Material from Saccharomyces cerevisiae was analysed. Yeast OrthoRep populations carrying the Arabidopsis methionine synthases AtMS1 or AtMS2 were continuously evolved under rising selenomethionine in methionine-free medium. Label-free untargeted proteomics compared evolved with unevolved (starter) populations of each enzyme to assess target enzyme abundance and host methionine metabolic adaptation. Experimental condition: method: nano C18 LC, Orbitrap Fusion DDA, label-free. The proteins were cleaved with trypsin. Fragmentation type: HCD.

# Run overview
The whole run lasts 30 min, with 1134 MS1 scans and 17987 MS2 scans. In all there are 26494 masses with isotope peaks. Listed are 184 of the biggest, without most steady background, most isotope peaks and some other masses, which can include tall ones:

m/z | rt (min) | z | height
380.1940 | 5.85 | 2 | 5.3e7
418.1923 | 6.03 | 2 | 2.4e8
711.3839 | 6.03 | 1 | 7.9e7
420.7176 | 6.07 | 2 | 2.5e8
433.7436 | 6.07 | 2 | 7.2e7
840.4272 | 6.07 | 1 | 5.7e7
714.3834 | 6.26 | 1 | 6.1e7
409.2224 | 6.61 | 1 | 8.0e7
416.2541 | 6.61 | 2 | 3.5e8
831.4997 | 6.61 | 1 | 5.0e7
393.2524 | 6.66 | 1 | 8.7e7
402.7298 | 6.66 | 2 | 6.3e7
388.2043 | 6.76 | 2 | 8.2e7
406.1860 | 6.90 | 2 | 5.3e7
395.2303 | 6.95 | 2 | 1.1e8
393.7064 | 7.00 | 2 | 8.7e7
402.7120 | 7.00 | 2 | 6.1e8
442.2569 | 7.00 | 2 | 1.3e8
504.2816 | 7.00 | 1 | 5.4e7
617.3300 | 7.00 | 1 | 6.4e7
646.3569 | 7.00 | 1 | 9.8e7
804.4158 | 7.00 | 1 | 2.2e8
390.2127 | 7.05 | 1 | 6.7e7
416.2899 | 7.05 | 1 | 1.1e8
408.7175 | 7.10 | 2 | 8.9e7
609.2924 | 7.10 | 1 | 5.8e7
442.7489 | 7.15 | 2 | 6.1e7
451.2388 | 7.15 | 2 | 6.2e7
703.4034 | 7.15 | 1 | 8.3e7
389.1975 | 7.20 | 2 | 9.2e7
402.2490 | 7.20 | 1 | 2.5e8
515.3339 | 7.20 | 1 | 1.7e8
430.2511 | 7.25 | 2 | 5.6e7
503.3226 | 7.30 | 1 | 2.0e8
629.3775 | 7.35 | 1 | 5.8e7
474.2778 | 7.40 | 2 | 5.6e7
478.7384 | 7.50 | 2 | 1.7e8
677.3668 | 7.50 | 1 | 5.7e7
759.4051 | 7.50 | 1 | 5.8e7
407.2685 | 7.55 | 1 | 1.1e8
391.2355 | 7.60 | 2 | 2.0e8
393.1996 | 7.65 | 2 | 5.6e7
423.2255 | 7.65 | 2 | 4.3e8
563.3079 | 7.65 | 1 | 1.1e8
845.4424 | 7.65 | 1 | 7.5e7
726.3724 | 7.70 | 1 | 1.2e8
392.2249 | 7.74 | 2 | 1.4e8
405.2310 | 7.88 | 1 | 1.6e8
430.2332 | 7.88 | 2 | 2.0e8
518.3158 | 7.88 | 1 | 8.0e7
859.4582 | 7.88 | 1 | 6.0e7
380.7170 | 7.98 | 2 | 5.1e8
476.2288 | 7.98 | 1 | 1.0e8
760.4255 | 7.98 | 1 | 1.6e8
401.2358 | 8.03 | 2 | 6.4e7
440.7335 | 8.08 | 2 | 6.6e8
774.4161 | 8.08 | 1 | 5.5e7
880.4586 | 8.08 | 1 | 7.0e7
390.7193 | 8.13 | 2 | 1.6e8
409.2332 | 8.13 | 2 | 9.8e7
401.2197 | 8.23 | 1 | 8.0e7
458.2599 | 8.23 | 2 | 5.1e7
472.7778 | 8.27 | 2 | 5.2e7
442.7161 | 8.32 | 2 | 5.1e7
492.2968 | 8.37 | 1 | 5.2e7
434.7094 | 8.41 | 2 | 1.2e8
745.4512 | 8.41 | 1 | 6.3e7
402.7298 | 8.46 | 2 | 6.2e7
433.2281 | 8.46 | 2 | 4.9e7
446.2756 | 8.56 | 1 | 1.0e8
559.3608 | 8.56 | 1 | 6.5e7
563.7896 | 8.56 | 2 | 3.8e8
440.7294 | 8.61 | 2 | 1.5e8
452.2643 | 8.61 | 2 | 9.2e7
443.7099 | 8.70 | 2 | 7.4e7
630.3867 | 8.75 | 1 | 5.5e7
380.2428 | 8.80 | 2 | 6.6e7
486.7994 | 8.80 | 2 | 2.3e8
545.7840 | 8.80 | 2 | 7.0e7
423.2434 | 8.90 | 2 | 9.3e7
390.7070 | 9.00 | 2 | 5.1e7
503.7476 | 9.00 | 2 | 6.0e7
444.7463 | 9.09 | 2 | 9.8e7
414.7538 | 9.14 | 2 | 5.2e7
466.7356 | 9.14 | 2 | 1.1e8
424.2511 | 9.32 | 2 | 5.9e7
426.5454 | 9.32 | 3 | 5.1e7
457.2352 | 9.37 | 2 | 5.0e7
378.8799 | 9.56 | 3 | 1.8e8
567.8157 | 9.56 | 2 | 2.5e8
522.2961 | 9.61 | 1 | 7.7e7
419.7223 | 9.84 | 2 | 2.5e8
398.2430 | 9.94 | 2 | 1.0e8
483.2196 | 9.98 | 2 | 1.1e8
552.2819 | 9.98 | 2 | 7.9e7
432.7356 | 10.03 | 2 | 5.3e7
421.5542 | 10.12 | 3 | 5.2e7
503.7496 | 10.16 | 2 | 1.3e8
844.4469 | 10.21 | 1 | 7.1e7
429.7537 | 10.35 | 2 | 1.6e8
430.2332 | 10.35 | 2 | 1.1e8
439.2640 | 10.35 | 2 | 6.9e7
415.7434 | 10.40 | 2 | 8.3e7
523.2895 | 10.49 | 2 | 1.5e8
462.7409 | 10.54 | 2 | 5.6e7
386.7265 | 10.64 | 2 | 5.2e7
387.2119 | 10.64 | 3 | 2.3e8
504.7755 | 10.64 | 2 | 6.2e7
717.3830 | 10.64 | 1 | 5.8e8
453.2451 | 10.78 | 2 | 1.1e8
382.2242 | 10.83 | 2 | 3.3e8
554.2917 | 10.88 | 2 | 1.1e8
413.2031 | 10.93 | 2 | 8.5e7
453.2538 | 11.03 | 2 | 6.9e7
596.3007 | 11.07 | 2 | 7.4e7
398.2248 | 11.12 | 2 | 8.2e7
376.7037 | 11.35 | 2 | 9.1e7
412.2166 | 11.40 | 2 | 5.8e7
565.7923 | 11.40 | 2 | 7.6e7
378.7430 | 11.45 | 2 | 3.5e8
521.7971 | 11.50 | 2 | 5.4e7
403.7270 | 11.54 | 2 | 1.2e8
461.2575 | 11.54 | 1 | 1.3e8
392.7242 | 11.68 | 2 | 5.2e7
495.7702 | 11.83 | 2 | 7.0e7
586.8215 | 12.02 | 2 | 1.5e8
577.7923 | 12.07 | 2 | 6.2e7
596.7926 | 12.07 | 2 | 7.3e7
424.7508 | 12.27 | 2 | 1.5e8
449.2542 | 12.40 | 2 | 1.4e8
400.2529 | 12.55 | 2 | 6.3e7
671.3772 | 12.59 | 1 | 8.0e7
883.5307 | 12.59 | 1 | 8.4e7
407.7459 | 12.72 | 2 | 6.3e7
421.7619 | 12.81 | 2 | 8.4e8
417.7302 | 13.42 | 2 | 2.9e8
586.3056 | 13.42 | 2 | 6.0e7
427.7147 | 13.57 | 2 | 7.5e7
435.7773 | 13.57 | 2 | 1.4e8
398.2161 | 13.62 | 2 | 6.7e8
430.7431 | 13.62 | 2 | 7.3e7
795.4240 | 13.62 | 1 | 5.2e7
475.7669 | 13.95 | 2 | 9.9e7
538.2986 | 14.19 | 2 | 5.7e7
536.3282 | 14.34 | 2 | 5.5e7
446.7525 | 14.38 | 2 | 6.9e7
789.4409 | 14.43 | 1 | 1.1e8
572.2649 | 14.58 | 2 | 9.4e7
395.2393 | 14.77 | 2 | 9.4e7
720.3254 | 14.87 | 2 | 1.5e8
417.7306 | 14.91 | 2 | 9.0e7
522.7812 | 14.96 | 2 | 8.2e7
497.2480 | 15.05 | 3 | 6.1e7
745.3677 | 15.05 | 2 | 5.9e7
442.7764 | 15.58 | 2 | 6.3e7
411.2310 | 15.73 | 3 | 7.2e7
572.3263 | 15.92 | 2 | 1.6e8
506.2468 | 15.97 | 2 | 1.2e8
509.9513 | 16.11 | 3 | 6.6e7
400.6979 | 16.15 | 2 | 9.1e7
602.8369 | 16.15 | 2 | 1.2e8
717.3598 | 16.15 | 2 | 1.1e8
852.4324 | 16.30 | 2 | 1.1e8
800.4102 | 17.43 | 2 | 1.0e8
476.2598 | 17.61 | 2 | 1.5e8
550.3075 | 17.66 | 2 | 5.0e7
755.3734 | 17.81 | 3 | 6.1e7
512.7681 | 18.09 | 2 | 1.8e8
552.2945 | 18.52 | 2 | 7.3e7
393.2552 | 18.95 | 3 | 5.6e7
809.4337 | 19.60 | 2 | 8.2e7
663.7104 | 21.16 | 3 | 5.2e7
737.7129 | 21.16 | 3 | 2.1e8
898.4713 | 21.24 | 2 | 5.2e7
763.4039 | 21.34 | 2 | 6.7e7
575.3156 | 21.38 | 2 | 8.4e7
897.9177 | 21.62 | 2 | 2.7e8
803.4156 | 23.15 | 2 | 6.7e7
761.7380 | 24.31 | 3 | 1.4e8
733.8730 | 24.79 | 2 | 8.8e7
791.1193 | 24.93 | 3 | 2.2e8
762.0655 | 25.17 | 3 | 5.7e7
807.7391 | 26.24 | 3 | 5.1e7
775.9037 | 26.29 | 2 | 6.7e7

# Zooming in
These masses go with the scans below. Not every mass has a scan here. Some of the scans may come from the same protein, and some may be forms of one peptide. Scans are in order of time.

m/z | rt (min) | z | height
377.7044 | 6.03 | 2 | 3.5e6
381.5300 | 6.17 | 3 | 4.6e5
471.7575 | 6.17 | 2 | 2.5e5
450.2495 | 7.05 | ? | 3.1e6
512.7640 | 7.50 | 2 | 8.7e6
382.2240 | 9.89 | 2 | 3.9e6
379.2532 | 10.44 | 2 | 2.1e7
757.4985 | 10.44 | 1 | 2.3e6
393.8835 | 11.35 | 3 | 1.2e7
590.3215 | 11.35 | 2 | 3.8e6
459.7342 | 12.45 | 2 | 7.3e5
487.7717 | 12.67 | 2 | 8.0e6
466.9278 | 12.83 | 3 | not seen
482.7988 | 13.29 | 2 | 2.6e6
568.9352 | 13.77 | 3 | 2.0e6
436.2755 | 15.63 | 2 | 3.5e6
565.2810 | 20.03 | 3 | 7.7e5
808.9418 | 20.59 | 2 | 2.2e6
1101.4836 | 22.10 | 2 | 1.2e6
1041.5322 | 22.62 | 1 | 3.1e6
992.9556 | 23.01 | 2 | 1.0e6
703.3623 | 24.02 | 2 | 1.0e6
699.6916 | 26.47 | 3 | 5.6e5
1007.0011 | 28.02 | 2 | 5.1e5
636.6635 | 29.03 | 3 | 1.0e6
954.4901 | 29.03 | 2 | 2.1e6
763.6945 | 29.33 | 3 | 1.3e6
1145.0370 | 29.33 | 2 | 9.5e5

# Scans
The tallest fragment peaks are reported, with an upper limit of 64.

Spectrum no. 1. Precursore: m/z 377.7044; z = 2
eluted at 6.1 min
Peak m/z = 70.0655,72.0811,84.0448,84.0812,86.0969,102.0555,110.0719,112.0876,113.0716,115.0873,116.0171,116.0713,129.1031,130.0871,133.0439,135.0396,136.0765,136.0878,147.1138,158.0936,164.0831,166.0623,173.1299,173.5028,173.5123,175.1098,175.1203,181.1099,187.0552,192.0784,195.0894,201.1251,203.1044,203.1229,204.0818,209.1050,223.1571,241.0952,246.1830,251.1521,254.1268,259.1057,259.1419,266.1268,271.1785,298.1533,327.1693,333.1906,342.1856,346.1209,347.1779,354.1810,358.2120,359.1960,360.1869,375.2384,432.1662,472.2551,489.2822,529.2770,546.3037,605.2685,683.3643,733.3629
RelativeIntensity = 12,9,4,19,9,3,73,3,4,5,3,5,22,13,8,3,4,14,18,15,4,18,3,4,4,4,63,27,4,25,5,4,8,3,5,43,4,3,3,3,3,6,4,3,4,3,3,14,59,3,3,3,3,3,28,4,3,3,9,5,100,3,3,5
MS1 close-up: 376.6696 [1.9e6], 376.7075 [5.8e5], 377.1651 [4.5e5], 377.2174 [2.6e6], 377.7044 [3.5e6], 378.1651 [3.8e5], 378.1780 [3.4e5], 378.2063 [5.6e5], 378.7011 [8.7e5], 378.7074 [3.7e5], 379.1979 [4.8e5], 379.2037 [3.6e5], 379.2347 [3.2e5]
Interpreted peaks:
86.0969 imm L/I
110.0719 imm H
112.0876 imm R-NH3
158.0936 y1-NH3
173.1299 int(SL-CO)
175.1203 y1
181.1099 a2
195.0894 int(HG)
201.1251 int(SL)
209.1050 b2
241.0952 int(GNS-H2O)
259.1057 int(GNS)
266.1268 b3
271.1785 y2-NH3
342.1856 y6++
358.2120 y3-NH3
375.2384 y3
472.2551 y4-NH3
489.2822 y4
529.2770 y5-NH3
546.3037 y5
683.3643 y6
Match: AHGNSLR, probability 98%
From: Phosphoglycerate mutase 1 (GPM1, P00950)

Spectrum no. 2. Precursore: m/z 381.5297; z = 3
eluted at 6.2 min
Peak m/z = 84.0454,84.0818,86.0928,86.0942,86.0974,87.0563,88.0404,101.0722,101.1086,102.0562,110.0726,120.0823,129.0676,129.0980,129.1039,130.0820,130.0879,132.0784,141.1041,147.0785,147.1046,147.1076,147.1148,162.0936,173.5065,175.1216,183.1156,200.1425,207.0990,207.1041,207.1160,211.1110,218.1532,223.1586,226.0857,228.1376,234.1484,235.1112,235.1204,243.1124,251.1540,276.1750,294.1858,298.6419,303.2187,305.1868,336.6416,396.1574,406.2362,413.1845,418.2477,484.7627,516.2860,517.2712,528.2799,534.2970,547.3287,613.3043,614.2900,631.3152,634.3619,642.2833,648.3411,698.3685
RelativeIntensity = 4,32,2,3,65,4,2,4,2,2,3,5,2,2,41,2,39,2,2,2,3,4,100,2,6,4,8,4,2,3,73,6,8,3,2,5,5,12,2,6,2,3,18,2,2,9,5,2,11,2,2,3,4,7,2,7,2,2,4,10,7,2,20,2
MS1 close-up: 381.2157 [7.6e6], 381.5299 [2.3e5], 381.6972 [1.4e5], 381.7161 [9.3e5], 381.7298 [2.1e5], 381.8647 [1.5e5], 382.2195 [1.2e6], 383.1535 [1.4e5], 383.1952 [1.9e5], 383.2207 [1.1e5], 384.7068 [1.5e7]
Interpreted peaks:
84.0454 imm Q-NH3
87.0563 imm N
101.0722 imm Q
147.0785 a2
175.1216 y1
484.7627 y8++
528.2799 y9++
698.3685 y6
Match: SSNRPPQSNR, probability 70%
From: Protein SCD6 (SCD6, P45978), if the peptide is right

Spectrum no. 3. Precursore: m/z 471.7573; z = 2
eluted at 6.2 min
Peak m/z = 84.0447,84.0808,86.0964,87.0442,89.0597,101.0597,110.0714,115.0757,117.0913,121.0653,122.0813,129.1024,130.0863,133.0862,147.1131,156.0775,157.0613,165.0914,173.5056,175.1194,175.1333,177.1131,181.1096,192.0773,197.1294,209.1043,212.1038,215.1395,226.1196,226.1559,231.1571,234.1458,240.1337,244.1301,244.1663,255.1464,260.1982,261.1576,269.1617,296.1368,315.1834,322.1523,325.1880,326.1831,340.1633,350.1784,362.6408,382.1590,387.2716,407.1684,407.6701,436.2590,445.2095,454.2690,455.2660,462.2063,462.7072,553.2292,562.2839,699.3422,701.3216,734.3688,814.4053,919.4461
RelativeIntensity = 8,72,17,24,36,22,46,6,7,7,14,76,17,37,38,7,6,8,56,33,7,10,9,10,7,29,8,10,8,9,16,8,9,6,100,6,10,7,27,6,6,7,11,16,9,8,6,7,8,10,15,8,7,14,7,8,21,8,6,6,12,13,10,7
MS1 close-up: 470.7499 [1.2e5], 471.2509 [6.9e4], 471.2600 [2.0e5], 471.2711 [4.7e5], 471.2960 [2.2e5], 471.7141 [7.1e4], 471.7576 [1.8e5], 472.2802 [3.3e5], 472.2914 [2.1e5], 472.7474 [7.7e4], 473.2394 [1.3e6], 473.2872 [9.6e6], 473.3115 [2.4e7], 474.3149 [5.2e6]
Interpreted peaks:
84.0808 imm K-NH3
86.0964 imm L/I
129.1024 y1-H2O
130.0863 y1-NH3
147.1131 y1
226.1559 y2-H2O
244.1663 y2
350.1784 b6++
699.3422 b6
701.3216 y6
814.4053 y7
Match: KLNDNNPK, probability 90%
From: Altered inheritance of mitochondria protein 9, mitochondrial (AIM9, P40053)

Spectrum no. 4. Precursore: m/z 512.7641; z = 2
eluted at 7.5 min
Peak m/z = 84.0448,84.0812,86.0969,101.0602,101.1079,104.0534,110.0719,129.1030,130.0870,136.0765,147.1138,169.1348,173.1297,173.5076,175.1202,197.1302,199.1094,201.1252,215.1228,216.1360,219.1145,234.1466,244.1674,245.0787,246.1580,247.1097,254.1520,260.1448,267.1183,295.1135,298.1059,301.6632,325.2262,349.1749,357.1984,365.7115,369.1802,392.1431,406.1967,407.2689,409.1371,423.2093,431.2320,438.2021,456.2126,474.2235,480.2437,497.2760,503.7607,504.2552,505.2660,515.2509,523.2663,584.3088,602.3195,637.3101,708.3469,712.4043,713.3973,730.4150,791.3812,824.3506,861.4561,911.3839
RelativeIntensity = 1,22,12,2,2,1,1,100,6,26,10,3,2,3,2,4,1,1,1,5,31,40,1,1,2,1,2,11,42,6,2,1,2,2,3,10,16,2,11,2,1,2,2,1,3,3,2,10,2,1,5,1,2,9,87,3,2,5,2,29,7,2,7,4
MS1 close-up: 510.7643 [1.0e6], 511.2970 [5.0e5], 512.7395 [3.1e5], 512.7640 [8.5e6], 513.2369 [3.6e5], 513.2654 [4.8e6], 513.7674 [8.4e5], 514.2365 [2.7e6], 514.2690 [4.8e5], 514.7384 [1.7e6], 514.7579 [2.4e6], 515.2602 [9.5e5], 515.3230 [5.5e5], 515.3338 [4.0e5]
Interpreted peaks:
84.0812 imm K-NH3
101.1079 imm K
104.0534 imm M
129.1030 y1-H2O
130.0870 y1-NH3
136.0765 imm Y
147.1138 y1
169.1348 int(PV-CO)
197.1302 int(PV)
216.1360 y2-H2O
234.1466 y2
254.1520 int(PVG)
260.1448 int(MK)
267.1183 a2
295.1135 b2
301.6632 y6++
325.2262 int(KPV)
349.1749 y3
357.1984 y7-NH3++
365.7115 y7++
369.1802 int(PVGD)
406.1967 y4
423.2093 b3
431.2320 y8++
456.2126 int(PVGDS)
503.7607 precursor-H2O++
504.2552 precursor-NH3++
505.2660 y5
584.3088 y6-H2O
602.3195 y6
712.4043 y7-H2O
730.4150 y7
791.3812 b7
861.4561 y8
Match: YMKPVGDSK, probability 99%
From: Inositol-3-phosphate synthase (INO1, P11986)

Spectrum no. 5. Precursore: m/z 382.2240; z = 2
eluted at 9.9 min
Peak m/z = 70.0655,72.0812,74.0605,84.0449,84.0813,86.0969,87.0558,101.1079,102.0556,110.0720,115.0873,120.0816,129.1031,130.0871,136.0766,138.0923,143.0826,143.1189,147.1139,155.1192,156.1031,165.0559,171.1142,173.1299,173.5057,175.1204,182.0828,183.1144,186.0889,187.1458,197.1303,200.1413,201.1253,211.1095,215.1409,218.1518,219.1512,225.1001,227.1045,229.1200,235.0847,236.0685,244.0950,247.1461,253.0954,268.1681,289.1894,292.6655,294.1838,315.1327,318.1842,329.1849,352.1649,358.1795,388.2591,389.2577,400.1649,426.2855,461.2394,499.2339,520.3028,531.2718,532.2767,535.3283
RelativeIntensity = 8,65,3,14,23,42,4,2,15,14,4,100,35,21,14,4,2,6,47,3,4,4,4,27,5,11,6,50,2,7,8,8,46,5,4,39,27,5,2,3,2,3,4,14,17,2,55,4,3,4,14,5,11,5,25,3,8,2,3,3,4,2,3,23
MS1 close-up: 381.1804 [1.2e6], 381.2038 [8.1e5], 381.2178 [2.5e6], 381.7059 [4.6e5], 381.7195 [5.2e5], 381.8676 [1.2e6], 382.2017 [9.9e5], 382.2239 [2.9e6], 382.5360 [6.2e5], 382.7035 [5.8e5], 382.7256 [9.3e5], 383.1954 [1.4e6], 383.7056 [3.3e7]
Interpreted peaks:
72.0812 imm V
84.0449 imm E-H2O
84.0813 imm K-NH3
101.1079 imm K
102.0556 a1
115.0873 int(AA-CO)
120.0816 imm F
129.1031 y1-H2O
130.0871 y1-NH3
143.0826 int(AA)
143.1189 int(VA-CO)
147.1139 y1
171.1142 int(VA)
200.1413 y2-H2O
201.1253 a2
211.1095 b2-H2O
218.1518 y2
219.1512 int(VF-CO)
229.1200 b2
247.1461 int(VF)
268.1681 y5++
289.1894 y3
318.1842 int(FVA)
358.1795 b3-H2O
388.2591 y4
535.3283 y5
Match: EVFVAAK, probability 99%
From: Glutaredoxin-2 (GRX2, P17695)

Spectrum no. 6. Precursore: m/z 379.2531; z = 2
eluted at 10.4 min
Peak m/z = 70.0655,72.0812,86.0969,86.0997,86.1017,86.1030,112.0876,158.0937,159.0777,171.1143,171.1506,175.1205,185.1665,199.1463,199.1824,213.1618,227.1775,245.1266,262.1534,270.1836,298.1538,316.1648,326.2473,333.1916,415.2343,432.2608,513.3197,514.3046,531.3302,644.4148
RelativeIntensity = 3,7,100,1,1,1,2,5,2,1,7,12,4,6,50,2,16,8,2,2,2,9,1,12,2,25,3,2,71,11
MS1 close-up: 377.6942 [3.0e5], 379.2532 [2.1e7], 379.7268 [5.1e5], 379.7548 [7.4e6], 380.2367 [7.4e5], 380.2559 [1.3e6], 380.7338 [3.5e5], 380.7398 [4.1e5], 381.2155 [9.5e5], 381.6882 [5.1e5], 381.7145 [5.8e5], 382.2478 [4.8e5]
Interpreted peaks:
72.0812 imm V
86.0969 imm L/I
112.0876 imm R-NH3
158.0937 y1-NH3
159.0777 int(AS)
171.1143 int(VA)
171.1506 int(VV-CO)
175.1205 y1
185.1665 int(IV-CO)
199.1463 int(VV)
199.1824 a2
213.1618 int(IV)
227.1775 b2
245.1266 y2-NH3
262.1534 y2
270.1836 int(VVA)
316.1648 y3-NH3
326.2473 b3
333.1916 y3
415.2343 y4-NH3
432.2608 y4
513.3197 y5-H2O
514.3046 y5-NH3
531.3302 y5
644.4148 y6
Match: IIVVASR, probability 99%
From: Uncharacterized protein YNL134C (YNL134C, P53912) (or a close relative)

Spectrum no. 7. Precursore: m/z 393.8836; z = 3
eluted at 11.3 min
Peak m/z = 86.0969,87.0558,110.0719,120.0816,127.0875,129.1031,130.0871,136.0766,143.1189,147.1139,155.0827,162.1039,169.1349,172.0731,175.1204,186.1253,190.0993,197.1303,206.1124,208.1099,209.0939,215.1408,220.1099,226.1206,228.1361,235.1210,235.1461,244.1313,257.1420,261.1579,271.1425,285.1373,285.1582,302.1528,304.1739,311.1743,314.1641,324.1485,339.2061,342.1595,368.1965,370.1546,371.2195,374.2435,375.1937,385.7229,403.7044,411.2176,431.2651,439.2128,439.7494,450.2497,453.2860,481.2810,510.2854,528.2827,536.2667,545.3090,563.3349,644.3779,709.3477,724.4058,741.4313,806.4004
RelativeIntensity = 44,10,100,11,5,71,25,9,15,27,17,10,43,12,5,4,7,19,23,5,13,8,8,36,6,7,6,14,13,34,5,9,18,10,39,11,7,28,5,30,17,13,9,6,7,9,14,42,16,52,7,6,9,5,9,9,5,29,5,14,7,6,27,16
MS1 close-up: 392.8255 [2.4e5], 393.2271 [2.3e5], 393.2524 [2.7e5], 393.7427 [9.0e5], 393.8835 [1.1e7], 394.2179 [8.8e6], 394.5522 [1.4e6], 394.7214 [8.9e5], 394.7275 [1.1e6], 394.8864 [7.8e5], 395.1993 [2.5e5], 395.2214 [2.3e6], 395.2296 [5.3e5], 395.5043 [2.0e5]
Interpreted peaks:
86.0969 imm L/I
87.0558 imm N
110.0719 imm H
120.0816 imm F
127.0875 a2
129.1031 y1-H2O
130.0871 y1-NH3
147.1139 y1
155.0827 b2
169.1349 int(PV-CO)
172.0731 int(NG)
197.1303 int(PV)
220.1099 b4++
228.1361 int(LN)
235.1210 int(HP)
244.1313 y2-NH3
257.1420 int(FH-CO)
261.1579 y2
271.1425 int(VNG)
285.1373 int(FH)
285.1582 int(NGL)
302.1528 b3
311.1743 int(PVN)
342.1595 int(GFH)
368.1965 int(PVNG)
371.2195 y7++
374.2435 y3
375.1937 b7++
403.7044 b8++
411.2176 a4
431.2651 y4
439.2128 b4
439.7494 y8++
481.2810 int(PVNGL)
528.2827 y5-NH3
536.2667 b5
545.3090 y5
644.3779 y6
724.4058 y7-NH3
741.4313 y7
806.4004 b8
Match: PGFHPVNGLNK, probability 99%
From: Inositol-3-phosphate synthase (INO1, P11986)

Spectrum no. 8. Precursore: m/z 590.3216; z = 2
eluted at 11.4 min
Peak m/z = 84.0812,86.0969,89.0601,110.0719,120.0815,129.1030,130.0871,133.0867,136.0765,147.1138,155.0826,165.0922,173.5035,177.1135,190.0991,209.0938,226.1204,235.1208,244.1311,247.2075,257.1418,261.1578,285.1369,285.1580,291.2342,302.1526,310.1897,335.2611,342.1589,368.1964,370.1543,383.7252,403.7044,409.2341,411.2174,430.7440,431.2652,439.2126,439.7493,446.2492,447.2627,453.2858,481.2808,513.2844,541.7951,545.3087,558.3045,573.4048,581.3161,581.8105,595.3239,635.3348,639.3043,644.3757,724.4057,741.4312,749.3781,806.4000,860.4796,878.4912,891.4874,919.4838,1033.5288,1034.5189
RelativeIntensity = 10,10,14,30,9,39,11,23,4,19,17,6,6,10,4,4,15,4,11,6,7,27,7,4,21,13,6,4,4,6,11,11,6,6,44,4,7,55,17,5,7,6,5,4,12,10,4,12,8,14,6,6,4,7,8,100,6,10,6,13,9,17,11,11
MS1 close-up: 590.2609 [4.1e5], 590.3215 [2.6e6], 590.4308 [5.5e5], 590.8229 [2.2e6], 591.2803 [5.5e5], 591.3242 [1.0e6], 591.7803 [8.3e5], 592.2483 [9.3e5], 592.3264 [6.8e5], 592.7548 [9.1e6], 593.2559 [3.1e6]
Same neutral mass as scan 7, at another charge and at about the same time. The peaks in common include that scan's b8++, y1, y2, y4, y5, y6, y7 and y8++.
Interpreted peaks:
84.0812 imm K-NH3
86.0969 imm L/I
110.0719 imm H
120.0815 imm F
129.1030 y1-H2O
130.0871 y1-NH3
147.1138 y1
155.0826 b2
235.1208 int(HP)
244.1311 y2-NH3
257.1418 int(FH-CO)
261.1578 y2
285.1369 int(FH)
285.1580 int(NGL)
302.1526 b3
342.1589 int(GFH)
368.1964 int(PVNG)
403.7044 b8++
411.2174 a4
431.2652 y4
439.2126 b4
439.7493 y8++
481.2808 int(PVNGL)
513.2844 y9++
541.7951 y10++
545.3087 y5
581.3161 precursor-H2O++
581.8105 precursor-NH3++
595.3239 int(PVNGLN)
635.3348 b6
644.3757 y6
724.4057 y7-NH3
741.4312 y7
749.3781 b7
806.4000 b8
878.4912 y8
891.4874 a9
919.4838 b9
1033.5288 b10
Match: PGFHPVNGLNK, probability 99%
From: Inositol-3-phosphate synthase (INO1, P11986)

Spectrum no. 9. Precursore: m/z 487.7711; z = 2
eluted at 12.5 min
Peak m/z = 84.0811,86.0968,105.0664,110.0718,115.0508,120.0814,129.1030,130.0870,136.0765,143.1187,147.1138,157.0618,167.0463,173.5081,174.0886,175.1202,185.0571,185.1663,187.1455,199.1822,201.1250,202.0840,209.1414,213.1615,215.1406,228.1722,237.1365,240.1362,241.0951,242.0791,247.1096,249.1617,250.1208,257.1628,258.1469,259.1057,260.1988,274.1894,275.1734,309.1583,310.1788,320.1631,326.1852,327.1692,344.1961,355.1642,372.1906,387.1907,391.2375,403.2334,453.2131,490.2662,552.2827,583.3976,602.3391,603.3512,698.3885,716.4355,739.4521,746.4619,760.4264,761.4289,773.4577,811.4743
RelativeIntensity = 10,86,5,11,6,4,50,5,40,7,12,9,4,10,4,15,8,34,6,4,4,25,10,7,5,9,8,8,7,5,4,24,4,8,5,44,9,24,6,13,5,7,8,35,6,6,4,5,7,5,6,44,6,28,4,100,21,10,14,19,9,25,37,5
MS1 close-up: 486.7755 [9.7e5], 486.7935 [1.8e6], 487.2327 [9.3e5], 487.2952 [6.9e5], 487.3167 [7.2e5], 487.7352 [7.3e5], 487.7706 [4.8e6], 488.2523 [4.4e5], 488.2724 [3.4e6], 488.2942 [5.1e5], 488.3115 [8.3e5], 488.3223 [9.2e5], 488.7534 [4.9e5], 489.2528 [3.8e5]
Interpreted peaks:
86.0968 imm L/I
174.0886 a2
175.1202 y1
185.0571 b2-NH3
201.1250 int(IS)
202.0840 b2
241.0951 b3-H2O
242.0791 b3-NH3
257.1628 y2-NH3
259.1057 b3
274.1894 y2
344.1961 a4
355.1642 b4-NH3
372.1906 b4
403.2334 y3
490.2662 y4
603.3512 y5
716.4355 y6
773.4577 y7
Match: SNGIISEVR, probability 99%
From: Ornithine aminotransferase (CAR2, P07991)

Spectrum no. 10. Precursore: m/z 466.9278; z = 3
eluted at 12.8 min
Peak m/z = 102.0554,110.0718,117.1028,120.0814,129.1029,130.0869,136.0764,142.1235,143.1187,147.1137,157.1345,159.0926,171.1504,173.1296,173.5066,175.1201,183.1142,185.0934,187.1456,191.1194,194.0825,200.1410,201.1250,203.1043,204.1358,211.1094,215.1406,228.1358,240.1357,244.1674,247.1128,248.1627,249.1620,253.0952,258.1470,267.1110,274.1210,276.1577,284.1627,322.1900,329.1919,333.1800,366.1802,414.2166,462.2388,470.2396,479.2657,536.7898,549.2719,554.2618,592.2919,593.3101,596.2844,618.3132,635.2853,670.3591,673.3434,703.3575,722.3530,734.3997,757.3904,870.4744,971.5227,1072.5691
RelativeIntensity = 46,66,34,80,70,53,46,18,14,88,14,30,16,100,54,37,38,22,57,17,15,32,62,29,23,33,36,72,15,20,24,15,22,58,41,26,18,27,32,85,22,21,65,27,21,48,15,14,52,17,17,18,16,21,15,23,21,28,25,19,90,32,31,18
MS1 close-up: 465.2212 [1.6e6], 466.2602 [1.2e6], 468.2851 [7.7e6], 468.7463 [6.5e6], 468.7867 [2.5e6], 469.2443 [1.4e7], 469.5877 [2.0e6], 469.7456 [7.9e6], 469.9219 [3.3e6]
Interpreted peaks:
102.0554 imm E
110.0718 imm H
129.1029 y1-H2O
130.0869 y1-NH3
147.1137 y1
200.1410 a2
204.1358 y2
211.1094 b2-NH3
228.1358 b2
333.1800 y3
470.2396 y4
536.7898 y10++
670.3591 y6
757.3904 y7
870.4744 y8
971.5227 y9
1072.5691 y10
Match: VQVTTLSSIHEGK, probability 99%
From: Altered inheritance of mitochondria protein 9, mitochondrial (AIM9, P40053)

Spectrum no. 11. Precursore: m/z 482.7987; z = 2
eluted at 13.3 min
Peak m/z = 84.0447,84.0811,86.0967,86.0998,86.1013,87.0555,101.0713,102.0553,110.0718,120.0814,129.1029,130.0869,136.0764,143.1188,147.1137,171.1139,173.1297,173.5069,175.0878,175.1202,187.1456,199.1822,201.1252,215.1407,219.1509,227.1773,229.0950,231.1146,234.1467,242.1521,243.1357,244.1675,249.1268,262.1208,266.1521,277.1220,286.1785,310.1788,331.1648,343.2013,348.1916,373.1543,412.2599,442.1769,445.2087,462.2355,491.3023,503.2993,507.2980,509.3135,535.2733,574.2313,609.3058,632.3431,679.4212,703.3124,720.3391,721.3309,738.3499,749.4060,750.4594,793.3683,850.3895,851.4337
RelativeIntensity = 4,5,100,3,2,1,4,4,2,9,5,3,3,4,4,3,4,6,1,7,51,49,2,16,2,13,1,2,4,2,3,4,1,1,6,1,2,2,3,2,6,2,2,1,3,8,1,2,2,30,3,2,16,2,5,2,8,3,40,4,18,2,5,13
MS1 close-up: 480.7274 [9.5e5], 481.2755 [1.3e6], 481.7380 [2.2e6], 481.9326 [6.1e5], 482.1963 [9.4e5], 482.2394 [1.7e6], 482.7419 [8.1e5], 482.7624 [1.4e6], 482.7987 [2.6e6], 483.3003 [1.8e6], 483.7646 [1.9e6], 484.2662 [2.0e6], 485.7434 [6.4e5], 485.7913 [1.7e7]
Interpreted peaks:
84.0811 imm K-NH3
86.0967 imm L/I
129.1029 y1-H2O
130.0869 y1-NH3
143.1188 int(GI-CO)
147.1137 y1
171.1139 int(GI)
187.1456 a2
215.1407 b2
242.1521 int(LAG)
244.1675 y2
266.1521 int(PPA)
286.1785 b3
343.2013 b4
412.2599 y4
509.3135 y5
679.4212 y7
750.4594 y8
Match: TLAGIPPAPK, probability 99%
From: Import motor subunit, mitochondrial (SSC1, P0CS90) (or a close relative)

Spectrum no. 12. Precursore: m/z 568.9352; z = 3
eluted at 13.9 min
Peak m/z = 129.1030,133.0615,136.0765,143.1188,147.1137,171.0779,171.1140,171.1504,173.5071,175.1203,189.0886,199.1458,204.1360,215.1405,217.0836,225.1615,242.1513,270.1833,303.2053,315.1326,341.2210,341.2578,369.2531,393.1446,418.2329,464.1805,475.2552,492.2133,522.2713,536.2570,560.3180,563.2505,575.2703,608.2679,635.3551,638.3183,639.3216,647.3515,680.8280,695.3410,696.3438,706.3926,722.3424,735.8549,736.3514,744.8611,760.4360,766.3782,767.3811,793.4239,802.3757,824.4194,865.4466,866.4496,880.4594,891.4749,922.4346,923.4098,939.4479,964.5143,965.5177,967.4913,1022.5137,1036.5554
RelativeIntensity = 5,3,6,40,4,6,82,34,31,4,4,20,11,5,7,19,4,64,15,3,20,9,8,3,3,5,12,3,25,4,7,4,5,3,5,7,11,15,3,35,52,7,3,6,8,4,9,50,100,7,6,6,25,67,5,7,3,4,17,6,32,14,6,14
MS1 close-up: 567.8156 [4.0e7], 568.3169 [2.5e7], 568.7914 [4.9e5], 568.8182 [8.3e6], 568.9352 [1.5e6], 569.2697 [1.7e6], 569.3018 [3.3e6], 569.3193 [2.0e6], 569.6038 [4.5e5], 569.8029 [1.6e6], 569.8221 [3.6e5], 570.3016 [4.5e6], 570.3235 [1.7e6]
Interpreted peaks:
175.1203 y1
189.0886 a2
217.0836 b2
464.1805 b8-H2O++
560.3180 y5
647.3515 y6
680.8280 y12++
735.8549 y13-H2O++
736.3514 y13-NH3++
744.8611 y13++
760.4360 y7
802.3757 y14++
891.4749 y8
1022.5137 y9
Match: TDQNSHMMLSGNLTR, probability 90%
From: F-actin-capping protein subunit beta (CAP2, P13517)

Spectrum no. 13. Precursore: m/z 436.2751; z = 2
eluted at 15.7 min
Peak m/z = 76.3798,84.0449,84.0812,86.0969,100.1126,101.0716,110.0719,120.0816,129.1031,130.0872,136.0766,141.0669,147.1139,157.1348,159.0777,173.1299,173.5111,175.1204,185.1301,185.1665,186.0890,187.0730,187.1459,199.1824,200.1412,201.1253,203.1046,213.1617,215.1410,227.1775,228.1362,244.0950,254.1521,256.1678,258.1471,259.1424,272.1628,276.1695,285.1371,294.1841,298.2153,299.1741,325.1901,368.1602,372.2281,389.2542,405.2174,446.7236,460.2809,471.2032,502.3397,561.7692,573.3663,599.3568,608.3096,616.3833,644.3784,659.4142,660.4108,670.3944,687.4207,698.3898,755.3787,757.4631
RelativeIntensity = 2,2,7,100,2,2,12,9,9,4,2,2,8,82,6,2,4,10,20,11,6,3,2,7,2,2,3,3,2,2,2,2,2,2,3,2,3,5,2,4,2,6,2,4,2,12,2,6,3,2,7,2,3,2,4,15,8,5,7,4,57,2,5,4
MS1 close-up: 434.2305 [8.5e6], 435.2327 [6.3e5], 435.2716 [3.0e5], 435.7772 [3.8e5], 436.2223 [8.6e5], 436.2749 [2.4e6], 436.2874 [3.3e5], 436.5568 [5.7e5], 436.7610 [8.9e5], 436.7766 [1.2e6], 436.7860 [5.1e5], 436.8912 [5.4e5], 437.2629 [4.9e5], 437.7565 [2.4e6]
Interpreted peaks:
86.0969 imm L/I
157.1348 a2
175.1204 y1
185.1301 b2
186.0890 int(AN)
187.1459 int(LT-CO)
199.1824 int(IL-CO)
200.1412 int(NI-CO)
215.1410 int(LT)
227.1775 int(IL)
228.1362 int(NI)
256.1678 b3
259.1424 y2-NH3
276.1695 y2
299.1741 int(IAN)
372.2281 y3-NH3
389.2542 y3
502.3397 y4
599.3568 y5-NH3
616.3833 y5
670.3944 y6-NH3
687.4207 y6
Match: AIANILTR, probability 99%
From: Uncharacterized trans-sulfuration enzyme YHR112C (YHR112C, P38716)

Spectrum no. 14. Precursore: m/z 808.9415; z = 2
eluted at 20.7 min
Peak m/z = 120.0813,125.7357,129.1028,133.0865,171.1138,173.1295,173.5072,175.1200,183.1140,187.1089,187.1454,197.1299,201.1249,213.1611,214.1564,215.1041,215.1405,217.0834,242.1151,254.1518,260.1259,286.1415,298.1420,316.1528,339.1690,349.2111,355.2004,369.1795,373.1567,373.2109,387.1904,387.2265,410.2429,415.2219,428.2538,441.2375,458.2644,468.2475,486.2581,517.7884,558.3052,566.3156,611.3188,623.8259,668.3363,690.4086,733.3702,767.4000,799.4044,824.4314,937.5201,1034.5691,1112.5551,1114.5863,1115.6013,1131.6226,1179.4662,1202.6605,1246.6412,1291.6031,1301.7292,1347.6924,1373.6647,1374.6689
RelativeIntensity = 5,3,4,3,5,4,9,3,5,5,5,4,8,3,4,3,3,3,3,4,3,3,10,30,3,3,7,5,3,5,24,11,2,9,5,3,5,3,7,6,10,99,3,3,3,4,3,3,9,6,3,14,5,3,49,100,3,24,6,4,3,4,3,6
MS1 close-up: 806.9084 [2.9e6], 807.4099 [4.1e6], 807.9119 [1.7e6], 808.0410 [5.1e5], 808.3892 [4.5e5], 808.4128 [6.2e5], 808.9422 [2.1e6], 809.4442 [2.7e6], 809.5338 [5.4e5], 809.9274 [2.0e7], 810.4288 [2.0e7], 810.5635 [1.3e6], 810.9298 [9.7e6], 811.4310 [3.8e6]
Interpreted peaks:
120.0813 imm F
171.1138 int(VA)
173.1295 a2
175.1200 y1
183.1140 b2-H2O
187.1089 int(VS)
201.1249 b2
215.1041 int(DV)
217.0834 int(TD)
286.1415 int(DVA)
298.1420 b3-H2O
316.1528 b3
387.1904 int(TDVA)
387.2265 a4
415.2219 b4
458.2644 a5
468.2475 b5-H2O
486.2581 b5
517.7884 y9++
566.3156 y10++
611.3188 y5
824.4314 y7
937.5201 y8
1034.5691 y9
1114.5863 y10-NH3
1131.6226 y10
1202.6605 y11
1301.7292 y12
Match: VTDVAPPINVSTTFR, probability 99%
From: Uncharacterized trans-sulfuration enzyme YHR112C (YHR112C, P38716)

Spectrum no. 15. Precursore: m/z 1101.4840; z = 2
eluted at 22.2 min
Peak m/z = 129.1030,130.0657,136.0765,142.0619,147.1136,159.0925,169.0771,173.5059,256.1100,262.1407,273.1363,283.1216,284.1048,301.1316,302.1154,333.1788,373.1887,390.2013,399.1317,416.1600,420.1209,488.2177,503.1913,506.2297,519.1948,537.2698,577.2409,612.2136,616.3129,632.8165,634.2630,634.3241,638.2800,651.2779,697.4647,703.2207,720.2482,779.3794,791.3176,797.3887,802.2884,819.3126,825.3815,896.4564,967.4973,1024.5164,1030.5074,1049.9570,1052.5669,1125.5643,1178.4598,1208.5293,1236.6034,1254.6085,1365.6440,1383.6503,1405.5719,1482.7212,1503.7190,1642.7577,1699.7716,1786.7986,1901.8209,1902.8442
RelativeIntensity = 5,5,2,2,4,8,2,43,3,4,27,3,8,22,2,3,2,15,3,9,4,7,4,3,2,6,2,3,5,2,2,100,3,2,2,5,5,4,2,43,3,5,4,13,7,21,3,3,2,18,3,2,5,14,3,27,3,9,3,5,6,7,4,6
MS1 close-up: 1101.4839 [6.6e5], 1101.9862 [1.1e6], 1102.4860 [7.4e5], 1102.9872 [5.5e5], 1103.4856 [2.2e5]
Interpreted peaks:
129.1030 y1-H2O
136.0765 imm Y
147.1136 y1
159.0925 imm W
262.1407 y2
273.1363 a2
283.1216 b2-H2O
284.1048 b2-NH3
301.1316 b2
302.1154 int(WD)
333.1788 y3
373.1887 int(PFGA)
390.2013 y4
399.1317 b3-NH3
416.1600 b3
420.1209 int(DSGC(+57.02))
488.2177 int(PFGAD)
503.1913 b4
537.2698 y5
616.3129 y6-H2O
634.3241 y6
703.2207 b6-NH3
720.2482 b6
779.3794 y7-H2O
791.3176 a7
797.3887 y7
802.2884 b7-NH3
819.3126 b7
896.4564 y8
967.4973 y9
1024.5164 y10
1125.5643 y11
1178.4598 b10
1236.6034 y12-H2O
1254.6085 y12
1365.6440 y13-H2O
1383.6503 y13
1405.5719 b13
1482.7212 y14
1642.7577 y15
1699.7716 y16
1786.7986 y17
1901.8209 y18
Match: NWDSGC(+57.02)VEETGAVYPFGADK, probability 99%
From: Protein HRI1 (HRI1, Q05905)

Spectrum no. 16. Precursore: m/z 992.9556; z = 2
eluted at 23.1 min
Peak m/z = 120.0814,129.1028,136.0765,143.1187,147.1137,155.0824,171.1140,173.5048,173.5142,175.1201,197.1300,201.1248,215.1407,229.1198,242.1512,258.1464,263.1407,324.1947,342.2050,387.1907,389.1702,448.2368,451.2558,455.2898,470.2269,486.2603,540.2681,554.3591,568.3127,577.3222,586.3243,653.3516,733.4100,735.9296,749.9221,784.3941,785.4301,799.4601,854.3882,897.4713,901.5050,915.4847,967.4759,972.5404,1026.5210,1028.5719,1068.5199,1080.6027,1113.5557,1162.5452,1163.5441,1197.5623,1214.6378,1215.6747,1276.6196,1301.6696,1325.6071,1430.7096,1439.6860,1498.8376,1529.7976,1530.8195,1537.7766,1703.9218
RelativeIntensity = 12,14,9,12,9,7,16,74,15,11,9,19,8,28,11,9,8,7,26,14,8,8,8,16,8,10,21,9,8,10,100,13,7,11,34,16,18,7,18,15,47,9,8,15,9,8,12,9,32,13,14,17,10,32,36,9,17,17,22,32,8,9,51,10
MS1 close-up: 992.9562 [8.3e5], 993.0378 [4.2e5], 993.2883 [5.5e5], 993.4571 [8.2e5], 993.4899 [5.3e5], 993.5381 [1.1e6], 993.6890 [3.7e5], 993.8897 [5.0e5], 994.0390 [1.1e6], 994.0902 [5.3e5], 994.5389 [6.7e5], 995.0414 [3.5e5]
Interpreted peaks:
136.0765 imm Y
143.1187 a2
171.1140 b2
175.1201 y1
540.2681 y5
653.3516 y6
784.3941 y7
897.4713 y8
1026.5210 y9
1113.5557 y10
1276.6196 y11
1439.6860 y12
Match: VAMDEYYSELMLGGHNR, probability 99%
From: Inositol-3-phosphate synthase (INO1, P11986)

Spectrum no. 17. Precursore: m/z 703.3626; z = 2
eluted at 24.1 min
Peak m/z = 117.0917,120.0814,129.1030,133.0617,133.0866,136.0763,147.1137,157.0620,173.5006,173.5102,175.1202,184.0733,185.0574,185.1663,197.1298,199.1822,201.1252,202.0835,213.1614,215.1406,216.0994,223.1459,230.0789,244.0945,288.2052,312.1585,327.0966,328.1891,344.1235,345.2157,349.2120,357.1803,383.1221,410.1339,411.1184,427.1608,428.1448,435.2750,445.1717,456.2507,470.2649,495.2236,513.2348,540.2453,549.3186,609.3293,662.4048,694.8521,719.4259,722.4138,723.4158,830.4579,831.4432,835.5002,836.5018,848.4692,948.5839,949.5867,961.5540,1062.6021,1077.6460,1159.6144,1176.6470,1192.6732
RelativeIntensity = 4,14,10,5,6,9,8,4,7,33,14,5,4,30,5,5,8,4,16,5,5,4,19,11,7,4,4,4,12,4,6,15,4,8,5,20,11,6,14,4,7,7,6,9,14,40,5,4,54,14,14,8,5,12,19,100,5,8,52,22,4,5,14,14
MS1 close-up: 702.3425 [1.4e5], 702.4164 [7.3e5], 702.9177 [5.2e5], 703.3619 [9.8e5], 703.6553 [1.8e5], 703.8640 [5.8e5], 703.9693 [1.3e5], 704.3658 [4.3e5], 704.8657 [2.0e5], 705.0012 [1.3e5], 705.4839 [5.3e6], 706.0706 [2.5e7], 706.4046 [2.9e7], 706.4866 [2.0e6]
Interpreted peaks:
120.0814 imm F
175.1202 y1
197.1298 int(TI-H2O)
202.0835 a2
215.1406 int(TI)
216.0994 int(NT)
230.0789 b2
288.2052 y2
327.0966 b3-NH3
344.1235 b3
427.1608 b4-H2O
428.1448 b4-NH3
435.2750 y3
445.1717 b4
540.2453 b5-H2O
549.3186 y4
662.4048 y5
694.8521 precursor-NH3++
719.4259 y6
830.4579 y7-H2O
831.4432 y7-NH3
848.4692 y7
961.5540 y8
1062.6021 y9
1159.6144 y10-NH3
1176.6470 y10
Match: N(+0.98)NNTIEGLNFIR, probability 60%; NN(+0.98)NTIEGLNFIR, probability 40%
From: Protein HRI1 (HRI1, Q05905)

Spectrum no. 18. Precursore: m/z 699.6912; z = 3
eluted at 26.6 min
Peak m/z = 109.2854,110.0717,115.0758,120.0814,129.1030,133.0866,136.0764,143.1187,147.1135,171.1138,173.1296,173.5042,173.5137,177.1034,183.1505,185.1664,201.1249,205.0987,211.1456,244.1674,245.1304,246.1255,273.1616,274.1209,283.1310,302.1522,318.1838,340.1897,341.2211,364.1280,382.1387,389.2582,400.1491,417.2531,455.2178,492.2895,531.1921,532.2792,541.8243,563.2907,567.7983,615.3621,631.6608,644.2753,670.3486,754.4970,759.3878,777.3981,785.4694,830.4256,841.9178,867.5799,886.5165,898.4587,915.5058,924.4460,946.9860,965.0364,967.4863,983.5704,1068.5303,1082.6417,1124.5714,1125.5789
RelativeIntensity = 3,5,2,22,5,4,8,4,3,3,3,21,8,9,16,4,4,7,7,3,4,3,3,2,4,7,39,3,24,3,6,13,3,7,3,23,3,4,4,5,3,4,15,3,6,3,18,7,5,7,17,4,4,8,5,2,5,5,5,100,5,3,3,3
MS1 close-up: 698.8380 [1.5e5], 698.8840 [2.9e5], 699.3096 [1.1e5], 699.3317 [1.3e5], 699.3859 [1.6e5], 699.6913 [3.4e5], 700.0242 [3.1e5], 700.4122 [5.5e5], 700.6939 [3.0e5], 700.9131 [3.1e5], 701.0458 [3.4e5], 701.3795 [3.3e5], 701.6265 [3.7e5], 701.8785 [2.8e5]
Interpreted peaks:
110.0717 imm H
120.0814 imm F
177.1034 a2
205.0987 b2
302.1522 b3
340.1897 int(PIE)
455.2178 int(PIED)
631.6608 y18+++
670.3486 y13++
759.3878 y7
777.3981 y15++
830.4256 y8
841.9178 y16++
898.4587 y17++
946.9860 y18++
967.4863 y9
1068.5303 y10
Match: GFPIEDVSAITHAPEMLGGR, probability 90%
From: Bifunctional purine biosynthesis protein ADE17 (ADE17, P38009)

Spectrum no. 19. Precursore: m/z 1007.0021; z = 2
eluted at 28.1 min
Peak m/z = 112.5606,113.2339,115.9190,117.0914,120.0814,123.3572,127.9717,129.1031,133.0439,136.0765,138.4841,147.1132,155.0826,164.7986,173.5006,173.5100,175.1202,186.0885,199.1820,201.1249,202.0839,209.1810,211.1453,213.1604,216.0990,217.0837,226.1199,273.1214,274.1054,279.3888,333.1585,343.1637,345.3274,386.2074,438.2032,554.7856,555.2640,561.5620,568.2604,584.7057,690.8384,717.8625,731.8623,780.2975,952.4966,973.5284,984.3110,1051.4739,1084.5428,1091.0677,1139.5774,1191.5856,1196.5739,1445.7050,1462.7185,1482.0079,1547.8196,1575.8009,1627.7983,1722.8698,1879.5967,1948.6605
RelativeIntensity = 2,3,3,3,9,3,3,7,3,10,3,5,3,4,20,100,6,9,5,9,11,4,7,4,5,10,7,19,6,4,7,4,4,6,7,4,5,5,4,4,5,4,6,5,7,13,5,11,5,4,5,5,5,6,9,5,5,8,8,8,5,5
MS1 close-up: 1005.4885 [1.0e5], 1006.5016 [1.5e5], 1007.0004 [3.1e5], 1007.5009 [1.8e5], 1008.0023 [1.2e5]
Interpreted peaks:
120.0814 imm F
136.0765 imm Y
202.0839 b2
216.0990 y2-H2O
217.0837 y2-NH3
273.1214 b3
274.1054 y3-NH3
333.1585 int(FGQ)
386.2074 b4
438.2032 y4
731.8623 b13++
973.5284 b9
1196.5739 y10
1462.7185 b13
1575.8009 b14
1627.7983 y14
1722.8698 b15
Match: NSAIGNLFRPDNYIFGQS, probability 90%
From: Tubulin beta chain (TUB2, P02557)

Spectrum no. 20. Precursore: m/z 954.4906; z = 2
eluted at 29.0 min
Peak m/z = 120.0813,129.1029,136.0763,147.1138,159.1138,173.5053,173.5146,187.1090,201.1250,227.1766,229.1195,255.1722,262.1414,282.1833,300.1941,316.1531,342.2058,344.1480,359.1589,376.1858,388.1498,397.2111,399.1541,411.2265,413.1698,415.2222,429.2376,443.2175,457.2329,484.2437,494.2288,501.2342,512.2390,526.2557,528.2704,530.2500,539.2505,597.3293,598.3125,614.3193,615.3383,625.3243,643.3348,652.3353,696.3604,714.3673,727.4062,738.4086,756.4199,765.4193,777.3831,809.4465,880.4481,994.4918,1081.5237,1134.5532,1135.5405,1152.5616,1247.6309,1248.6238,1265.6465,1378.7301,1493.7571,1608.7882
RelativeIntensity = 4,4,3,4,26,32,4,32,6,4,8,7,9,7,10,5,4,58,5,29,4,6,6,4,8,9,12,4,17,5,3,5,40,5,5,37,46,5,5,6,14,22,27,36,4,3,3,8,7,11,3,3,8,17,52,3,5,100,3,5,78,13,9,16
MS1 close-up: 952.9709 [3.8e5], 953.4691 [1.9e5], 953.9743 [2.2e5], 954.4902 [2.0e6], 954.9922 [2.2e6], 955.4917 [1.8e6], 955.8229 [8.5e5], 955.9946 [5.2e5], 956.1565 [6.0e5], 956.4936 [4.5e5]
Interpreted peaks:
129.1029 y1-H2O
136.0763 imm Y
147.1138 y1
159.1138 a2
187.1090 b2
201.1250 int(ID-CO)
227.1766 int(II)
229.1195 int(ID)
262.1414 y2
282.1833 b3-H2O
300.1941 b3
342.2058 int(DII)
344.1480 int(IDD)
359.1589 y3-NH3
376.1858 y3
388.1498 int(ASND)
397.2111 b4-H2O
415.2222 b4
443.2175 int(VIDD)
457.2329 int(IDDI)
512.2390 b5-H2O
530.2500 b5
539.2505 y4
615.3383 a6
625.3243 b6-H2O
643.3348 b6
652.3353 y5
738.4086 b7-H2O
756.4199 b7
765.4193 y6
809.4465 b8-H2O
880.4481 y7
994.4918 y8
1081.5237 y9
1134.5532 y10-H2O
1135.5405 y10-NH3
1152.5616 y10
1247.6309 y11-H2O
1248.6238 y11-NH3
1265.6465 y11
1378.7301 y12
1493.7571 y13
1608.7882 y14
Match: SVIDDIIASNDILYNDK, probability 99%
From: Inositol-3-phosphate synthase (INO1, P11986)

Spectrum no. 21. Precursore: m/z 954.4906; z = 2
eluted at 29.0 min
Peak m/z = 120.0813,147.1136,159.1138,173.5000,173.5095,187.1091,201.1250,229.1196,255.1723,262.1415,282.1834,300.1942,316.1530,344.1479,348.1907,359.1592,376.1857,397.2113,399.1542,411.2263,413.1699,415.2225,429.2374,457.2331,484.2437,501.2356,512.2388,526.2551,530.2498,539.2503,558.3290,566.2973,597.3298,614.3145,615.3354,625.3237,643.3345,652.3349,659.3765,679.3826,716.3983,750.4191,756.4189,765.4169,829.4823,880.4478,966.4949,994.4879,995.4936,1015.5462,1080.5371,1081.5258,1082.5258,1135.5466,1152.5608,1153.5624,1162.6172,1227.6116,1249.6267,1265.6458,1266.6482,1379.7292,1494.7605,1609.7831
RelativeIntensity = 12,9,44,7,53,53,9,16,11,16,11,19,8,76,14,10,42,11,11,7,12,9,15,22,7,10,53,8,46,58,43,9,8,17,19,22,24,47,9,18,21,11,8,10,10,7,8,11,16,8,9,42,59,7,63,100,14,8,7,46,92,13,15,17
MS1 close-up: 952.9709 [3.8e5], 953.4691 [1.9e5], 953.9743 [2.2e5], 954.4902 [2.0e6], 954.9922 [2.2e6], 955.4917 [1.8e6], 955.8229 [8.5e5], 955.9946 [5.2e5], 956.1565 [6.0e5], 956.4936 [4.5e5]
The same precursor as scan 20 and at about the same time. Recurring here: that scan's y4, y5, y6, y7, y8, y9, y10 and y11.
Interpreted peaks:
147.1136 y1
159.1138 a2
187.1091 b2
201.1250 int(ID-CO)
229.1196 int(ID)
262.1415 y2
282.1834 b3-H2O
300.1942 b3
344.1479 int(IDD)
359.1592 y3-NH3
376.1857 y3
397.2113 b4-H2O
415.2225 b4
457.2331 int(IDDI)
512.2388 b5-H2O
530.2498 b5
539.2503 y4
615.3354 a6
625.3237 b6-H2O
643.3345 b6
652.3349 y5
756.4189 b7
765.4169 y6
880.4478 y7
994.4879 y8
1081.5258 y9
1152.5608 y10
1265.6458 y11
Match: SVIDDIIASNDILYNDK, probability 99%
From: Inositol-3-phosphate synthase (INO1, P11986)

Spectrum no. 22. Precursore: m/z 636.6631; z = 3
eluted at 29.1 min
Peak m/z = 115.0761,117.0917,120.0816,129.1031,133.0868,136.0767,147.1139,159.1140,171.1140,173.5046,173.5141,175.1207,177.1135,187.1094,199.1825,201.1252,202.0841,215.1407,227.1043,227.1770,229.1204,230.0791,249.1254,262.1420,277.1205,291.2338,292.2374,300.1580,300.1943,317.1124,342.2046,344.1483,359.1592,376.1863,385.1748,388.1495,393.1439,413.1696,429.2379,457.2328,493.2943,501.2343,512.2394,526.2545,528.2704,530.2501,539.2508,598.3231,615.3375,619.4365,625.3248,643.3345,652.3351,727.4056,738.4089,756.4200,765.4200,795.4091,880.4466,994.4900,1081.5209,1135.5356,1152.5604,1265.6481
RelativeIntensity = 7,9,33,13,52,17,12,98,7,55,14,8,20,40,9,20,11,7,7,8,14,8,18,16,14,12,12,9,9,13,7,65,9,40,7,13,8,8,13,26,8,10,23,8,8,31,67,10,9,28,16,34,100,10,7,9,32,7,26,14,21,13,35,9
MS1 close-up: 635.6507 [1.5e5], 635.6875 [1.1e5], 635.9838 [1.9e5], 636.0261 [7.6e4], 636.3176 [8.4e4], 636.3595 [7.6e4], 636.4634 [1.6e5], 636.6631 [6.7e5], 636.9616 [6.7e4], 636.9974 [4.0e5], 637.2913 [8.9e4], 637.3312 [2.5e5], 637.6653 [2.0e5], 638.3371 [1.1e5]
Same neutral mass as scan 20, in a different charge state and at about the same time. Recurring here: that scan's y4, y5, y6, y7, y8, y9, y10 and y11.
Interpreted peaks:
129.1031 y1-H2O
136.0767 imm Y
147.1139 y1
159.1140 a2
187.1094 b2
199.1825 int(II-CO)
201.1252 int(ID-CO)
202.0841 int(SN)
227.1770 int(II)
229.1204 int(ID)
230.0791 int(ND)
262.1420 y2
300.1943 b3
317.1124 int(SND)
342.2046 int(DII)
344.1483 int(IDD)
359.1592 y3-NH3
376.1863 y3
388.1495 int(ASND)
393.1439 int(YND)
457.2328 int(IDDI)
512.2394 b5-H2O
530.2501 b5
539.2508 y4
615.3375 a6
625.3248 b6-H2O
643.3345 b6
652.3351 y5
738.4089 b7-H2O
756.4200 b7
765.4200 y6
880.4466 y7
994.4900 y8
1081.5209 y9
1135.5356 y10-NH3
1152.5604 y10
1265.6481 y11
Match: SVIDDIIASNDILYNDK, probability 99%
From: Inositol-3-phosphate synthase (INO1, P11986)

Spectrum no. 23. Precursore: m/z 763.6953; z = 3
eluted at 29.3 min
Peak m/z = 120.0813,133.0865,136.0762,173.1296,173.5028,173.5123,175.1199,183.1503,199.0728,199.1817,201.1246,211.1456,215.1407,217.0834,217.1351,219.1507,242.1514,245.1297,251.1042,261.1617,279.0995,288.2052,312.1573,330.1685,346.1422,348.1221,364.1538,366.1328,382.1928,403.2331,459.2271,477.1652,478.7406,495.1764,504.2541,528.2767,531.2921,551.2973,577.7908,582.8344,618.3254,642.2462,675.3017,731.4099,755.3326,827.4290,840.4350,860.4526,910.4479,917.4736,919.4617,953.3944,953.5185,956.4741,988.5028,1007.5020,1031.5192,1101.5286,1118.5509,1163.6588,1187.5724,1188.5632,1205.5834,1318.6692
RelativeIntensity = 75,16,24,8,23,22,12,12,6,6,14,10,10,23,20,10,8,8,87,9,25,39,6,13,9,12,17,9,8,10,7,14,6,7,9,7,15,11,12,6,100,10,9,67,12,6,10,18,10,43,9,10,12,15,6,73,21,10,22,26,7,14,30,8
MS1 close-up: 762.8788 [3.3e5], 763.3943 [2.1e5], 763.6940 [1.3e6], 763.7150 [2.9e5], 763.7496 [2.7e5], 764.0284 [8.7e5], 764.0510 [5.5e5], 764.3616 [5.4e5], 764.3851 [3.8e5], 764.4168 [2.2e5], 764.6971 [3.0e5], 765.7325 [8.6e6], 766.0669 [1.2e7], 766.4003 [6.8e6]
Interpreted peaks:
120.0813 imm F
136.0762 imm Y
173.1296 int(LS-CO)
175.1199 y1
199.0728 int(SE-H2O)
201.1246 int(LS)
217.0834 int(SE)
251.1042 a2
261.1617 int(FL)
279.0995 b2
288.2052 y2
312.1573 int(LSE-H2O)
330.1685 int(LSE)
346.1422 int(SEF-H2O)
348.1221 b3-H2O
364.1538 int(SEF)
366.1328 b3
403.2331 y3
477.1652 b4-H2O
495.1764 b4
531.2921 y4
618.3254 y5
642.2462 b5
731.4099 y6
755.3326 b6
860.4526 y7
917.4736 y8
953.3944 b8-H2O
1031.5192 y9
1101.5286 y10-NH3
1118.5509 y10
1187.5724 y11-H2O
1188.5632 y11-NH3
1205.5834 y11
1318.6692 y12
Match: DYSEFLSELSSNGEISQDLR, probability 99%
From: Bifunctional purine biosynthesis protein ADE17 (ADE17, P38009)

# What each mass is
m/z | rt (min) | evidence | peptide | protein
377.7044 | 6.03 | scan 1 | AHGNSLR | GPM1
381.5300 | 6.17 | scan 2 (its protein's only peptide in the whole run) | SSNRPPQSNR (uncertain) | SCD6, if the peptide is right (rests on one peptide)
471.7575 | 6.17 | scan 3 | KLNDNNPK | AIM9
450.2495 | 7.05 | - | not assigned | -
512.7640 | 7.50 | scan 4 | YMKPVGDSK | INO1
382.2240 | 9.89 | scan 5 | EVFVAAK | GRX2
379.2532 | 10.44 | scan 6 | IIVVASR | YNL134C (or a close relative)
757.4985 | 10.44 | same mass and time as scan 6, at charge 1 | IIVVASR | YNL134C (or a close relative)
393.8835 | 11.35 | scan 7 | PGFHPVNGLNK | INO1
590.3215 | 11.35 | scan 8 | PGFHPVNGLNK | INO1
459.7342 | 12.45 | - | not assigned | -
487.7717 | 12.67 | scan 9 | SNGIISEVR | CAR2
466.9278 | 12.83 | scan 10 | VQVTTLSSIHEGK | AIM9
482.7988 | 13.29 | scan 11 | TLAGIPPAPK | SSC1 (or a close relative)
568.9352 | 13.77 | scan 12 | TDQNSHMMLSGNLTR | CAP2
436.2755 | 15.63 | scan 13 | AIANILTR | YHR112C
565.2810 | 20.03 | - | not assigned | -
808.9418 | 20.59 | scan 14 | VTDVAPPINVSTTFR | YHR112C
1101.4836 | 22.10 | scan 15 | NWDSGC(+57.02)VEETGAVYPFGADK | HRI1
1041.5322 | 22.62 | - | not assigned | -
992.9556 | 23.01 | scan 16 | VAMDEYYSELMLGGHNR | INO1
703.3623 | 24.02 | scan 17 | N(+0.98)NNTIEGLNFIR (site uncertain) | HRI1
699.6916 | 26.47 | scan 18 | GFPIEDVSAITHAPEMLGGR | ADE17
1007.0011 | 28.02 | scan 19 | NSAIGNLFRPDNYIFGQS | TUB2
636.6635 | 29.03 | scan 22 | SVIDDIIASNDILYNDK | INO1
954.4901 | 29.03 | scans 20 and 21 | SVIDDIIASNDILYNDK | INO1
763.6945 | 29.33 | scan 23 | DYSEFLSELSSNGEISQDLR | ADE17
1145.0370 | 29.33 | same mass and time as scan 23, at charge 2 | DYSEFLSELSSNGEISQDLR | ADE17

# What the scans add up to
- Scans 3 and 10: 2 peptides of Altered inheritance of mitochondria protein 9, mitochondrial (AIM9, P40053). These scans cover residues 139-151 and 498-505 of its 627 residues.
- Scans 4, 7, 8, 16, 20, 21 and 22: 4 peptides of Inositol-3-phosphate synthase (INO1, P11986). These scans cover residues 375-391, 404-429 and 495-505 of its 533 residues.
- Scans 13 and 14: 2 peptides of Uncharacterized trans-sulfuration enzyme YHR112C (YHR112C, P38716). These scans cover residues 18-32 and 112-119 of its 378 residues.
- Scans 15 and 17: 2 peptides of Protein HRI1 (HRI1, Q05905). These scans cover residues 101-120 and 184-195 of its 244 residues.
- Scans 18 and 23: 2 peptides of Bifunctional purine biosynthesis protein ADE17 (ADE17, P38009). These scans cover residues 46-65 and 151-170 of its 592 residues.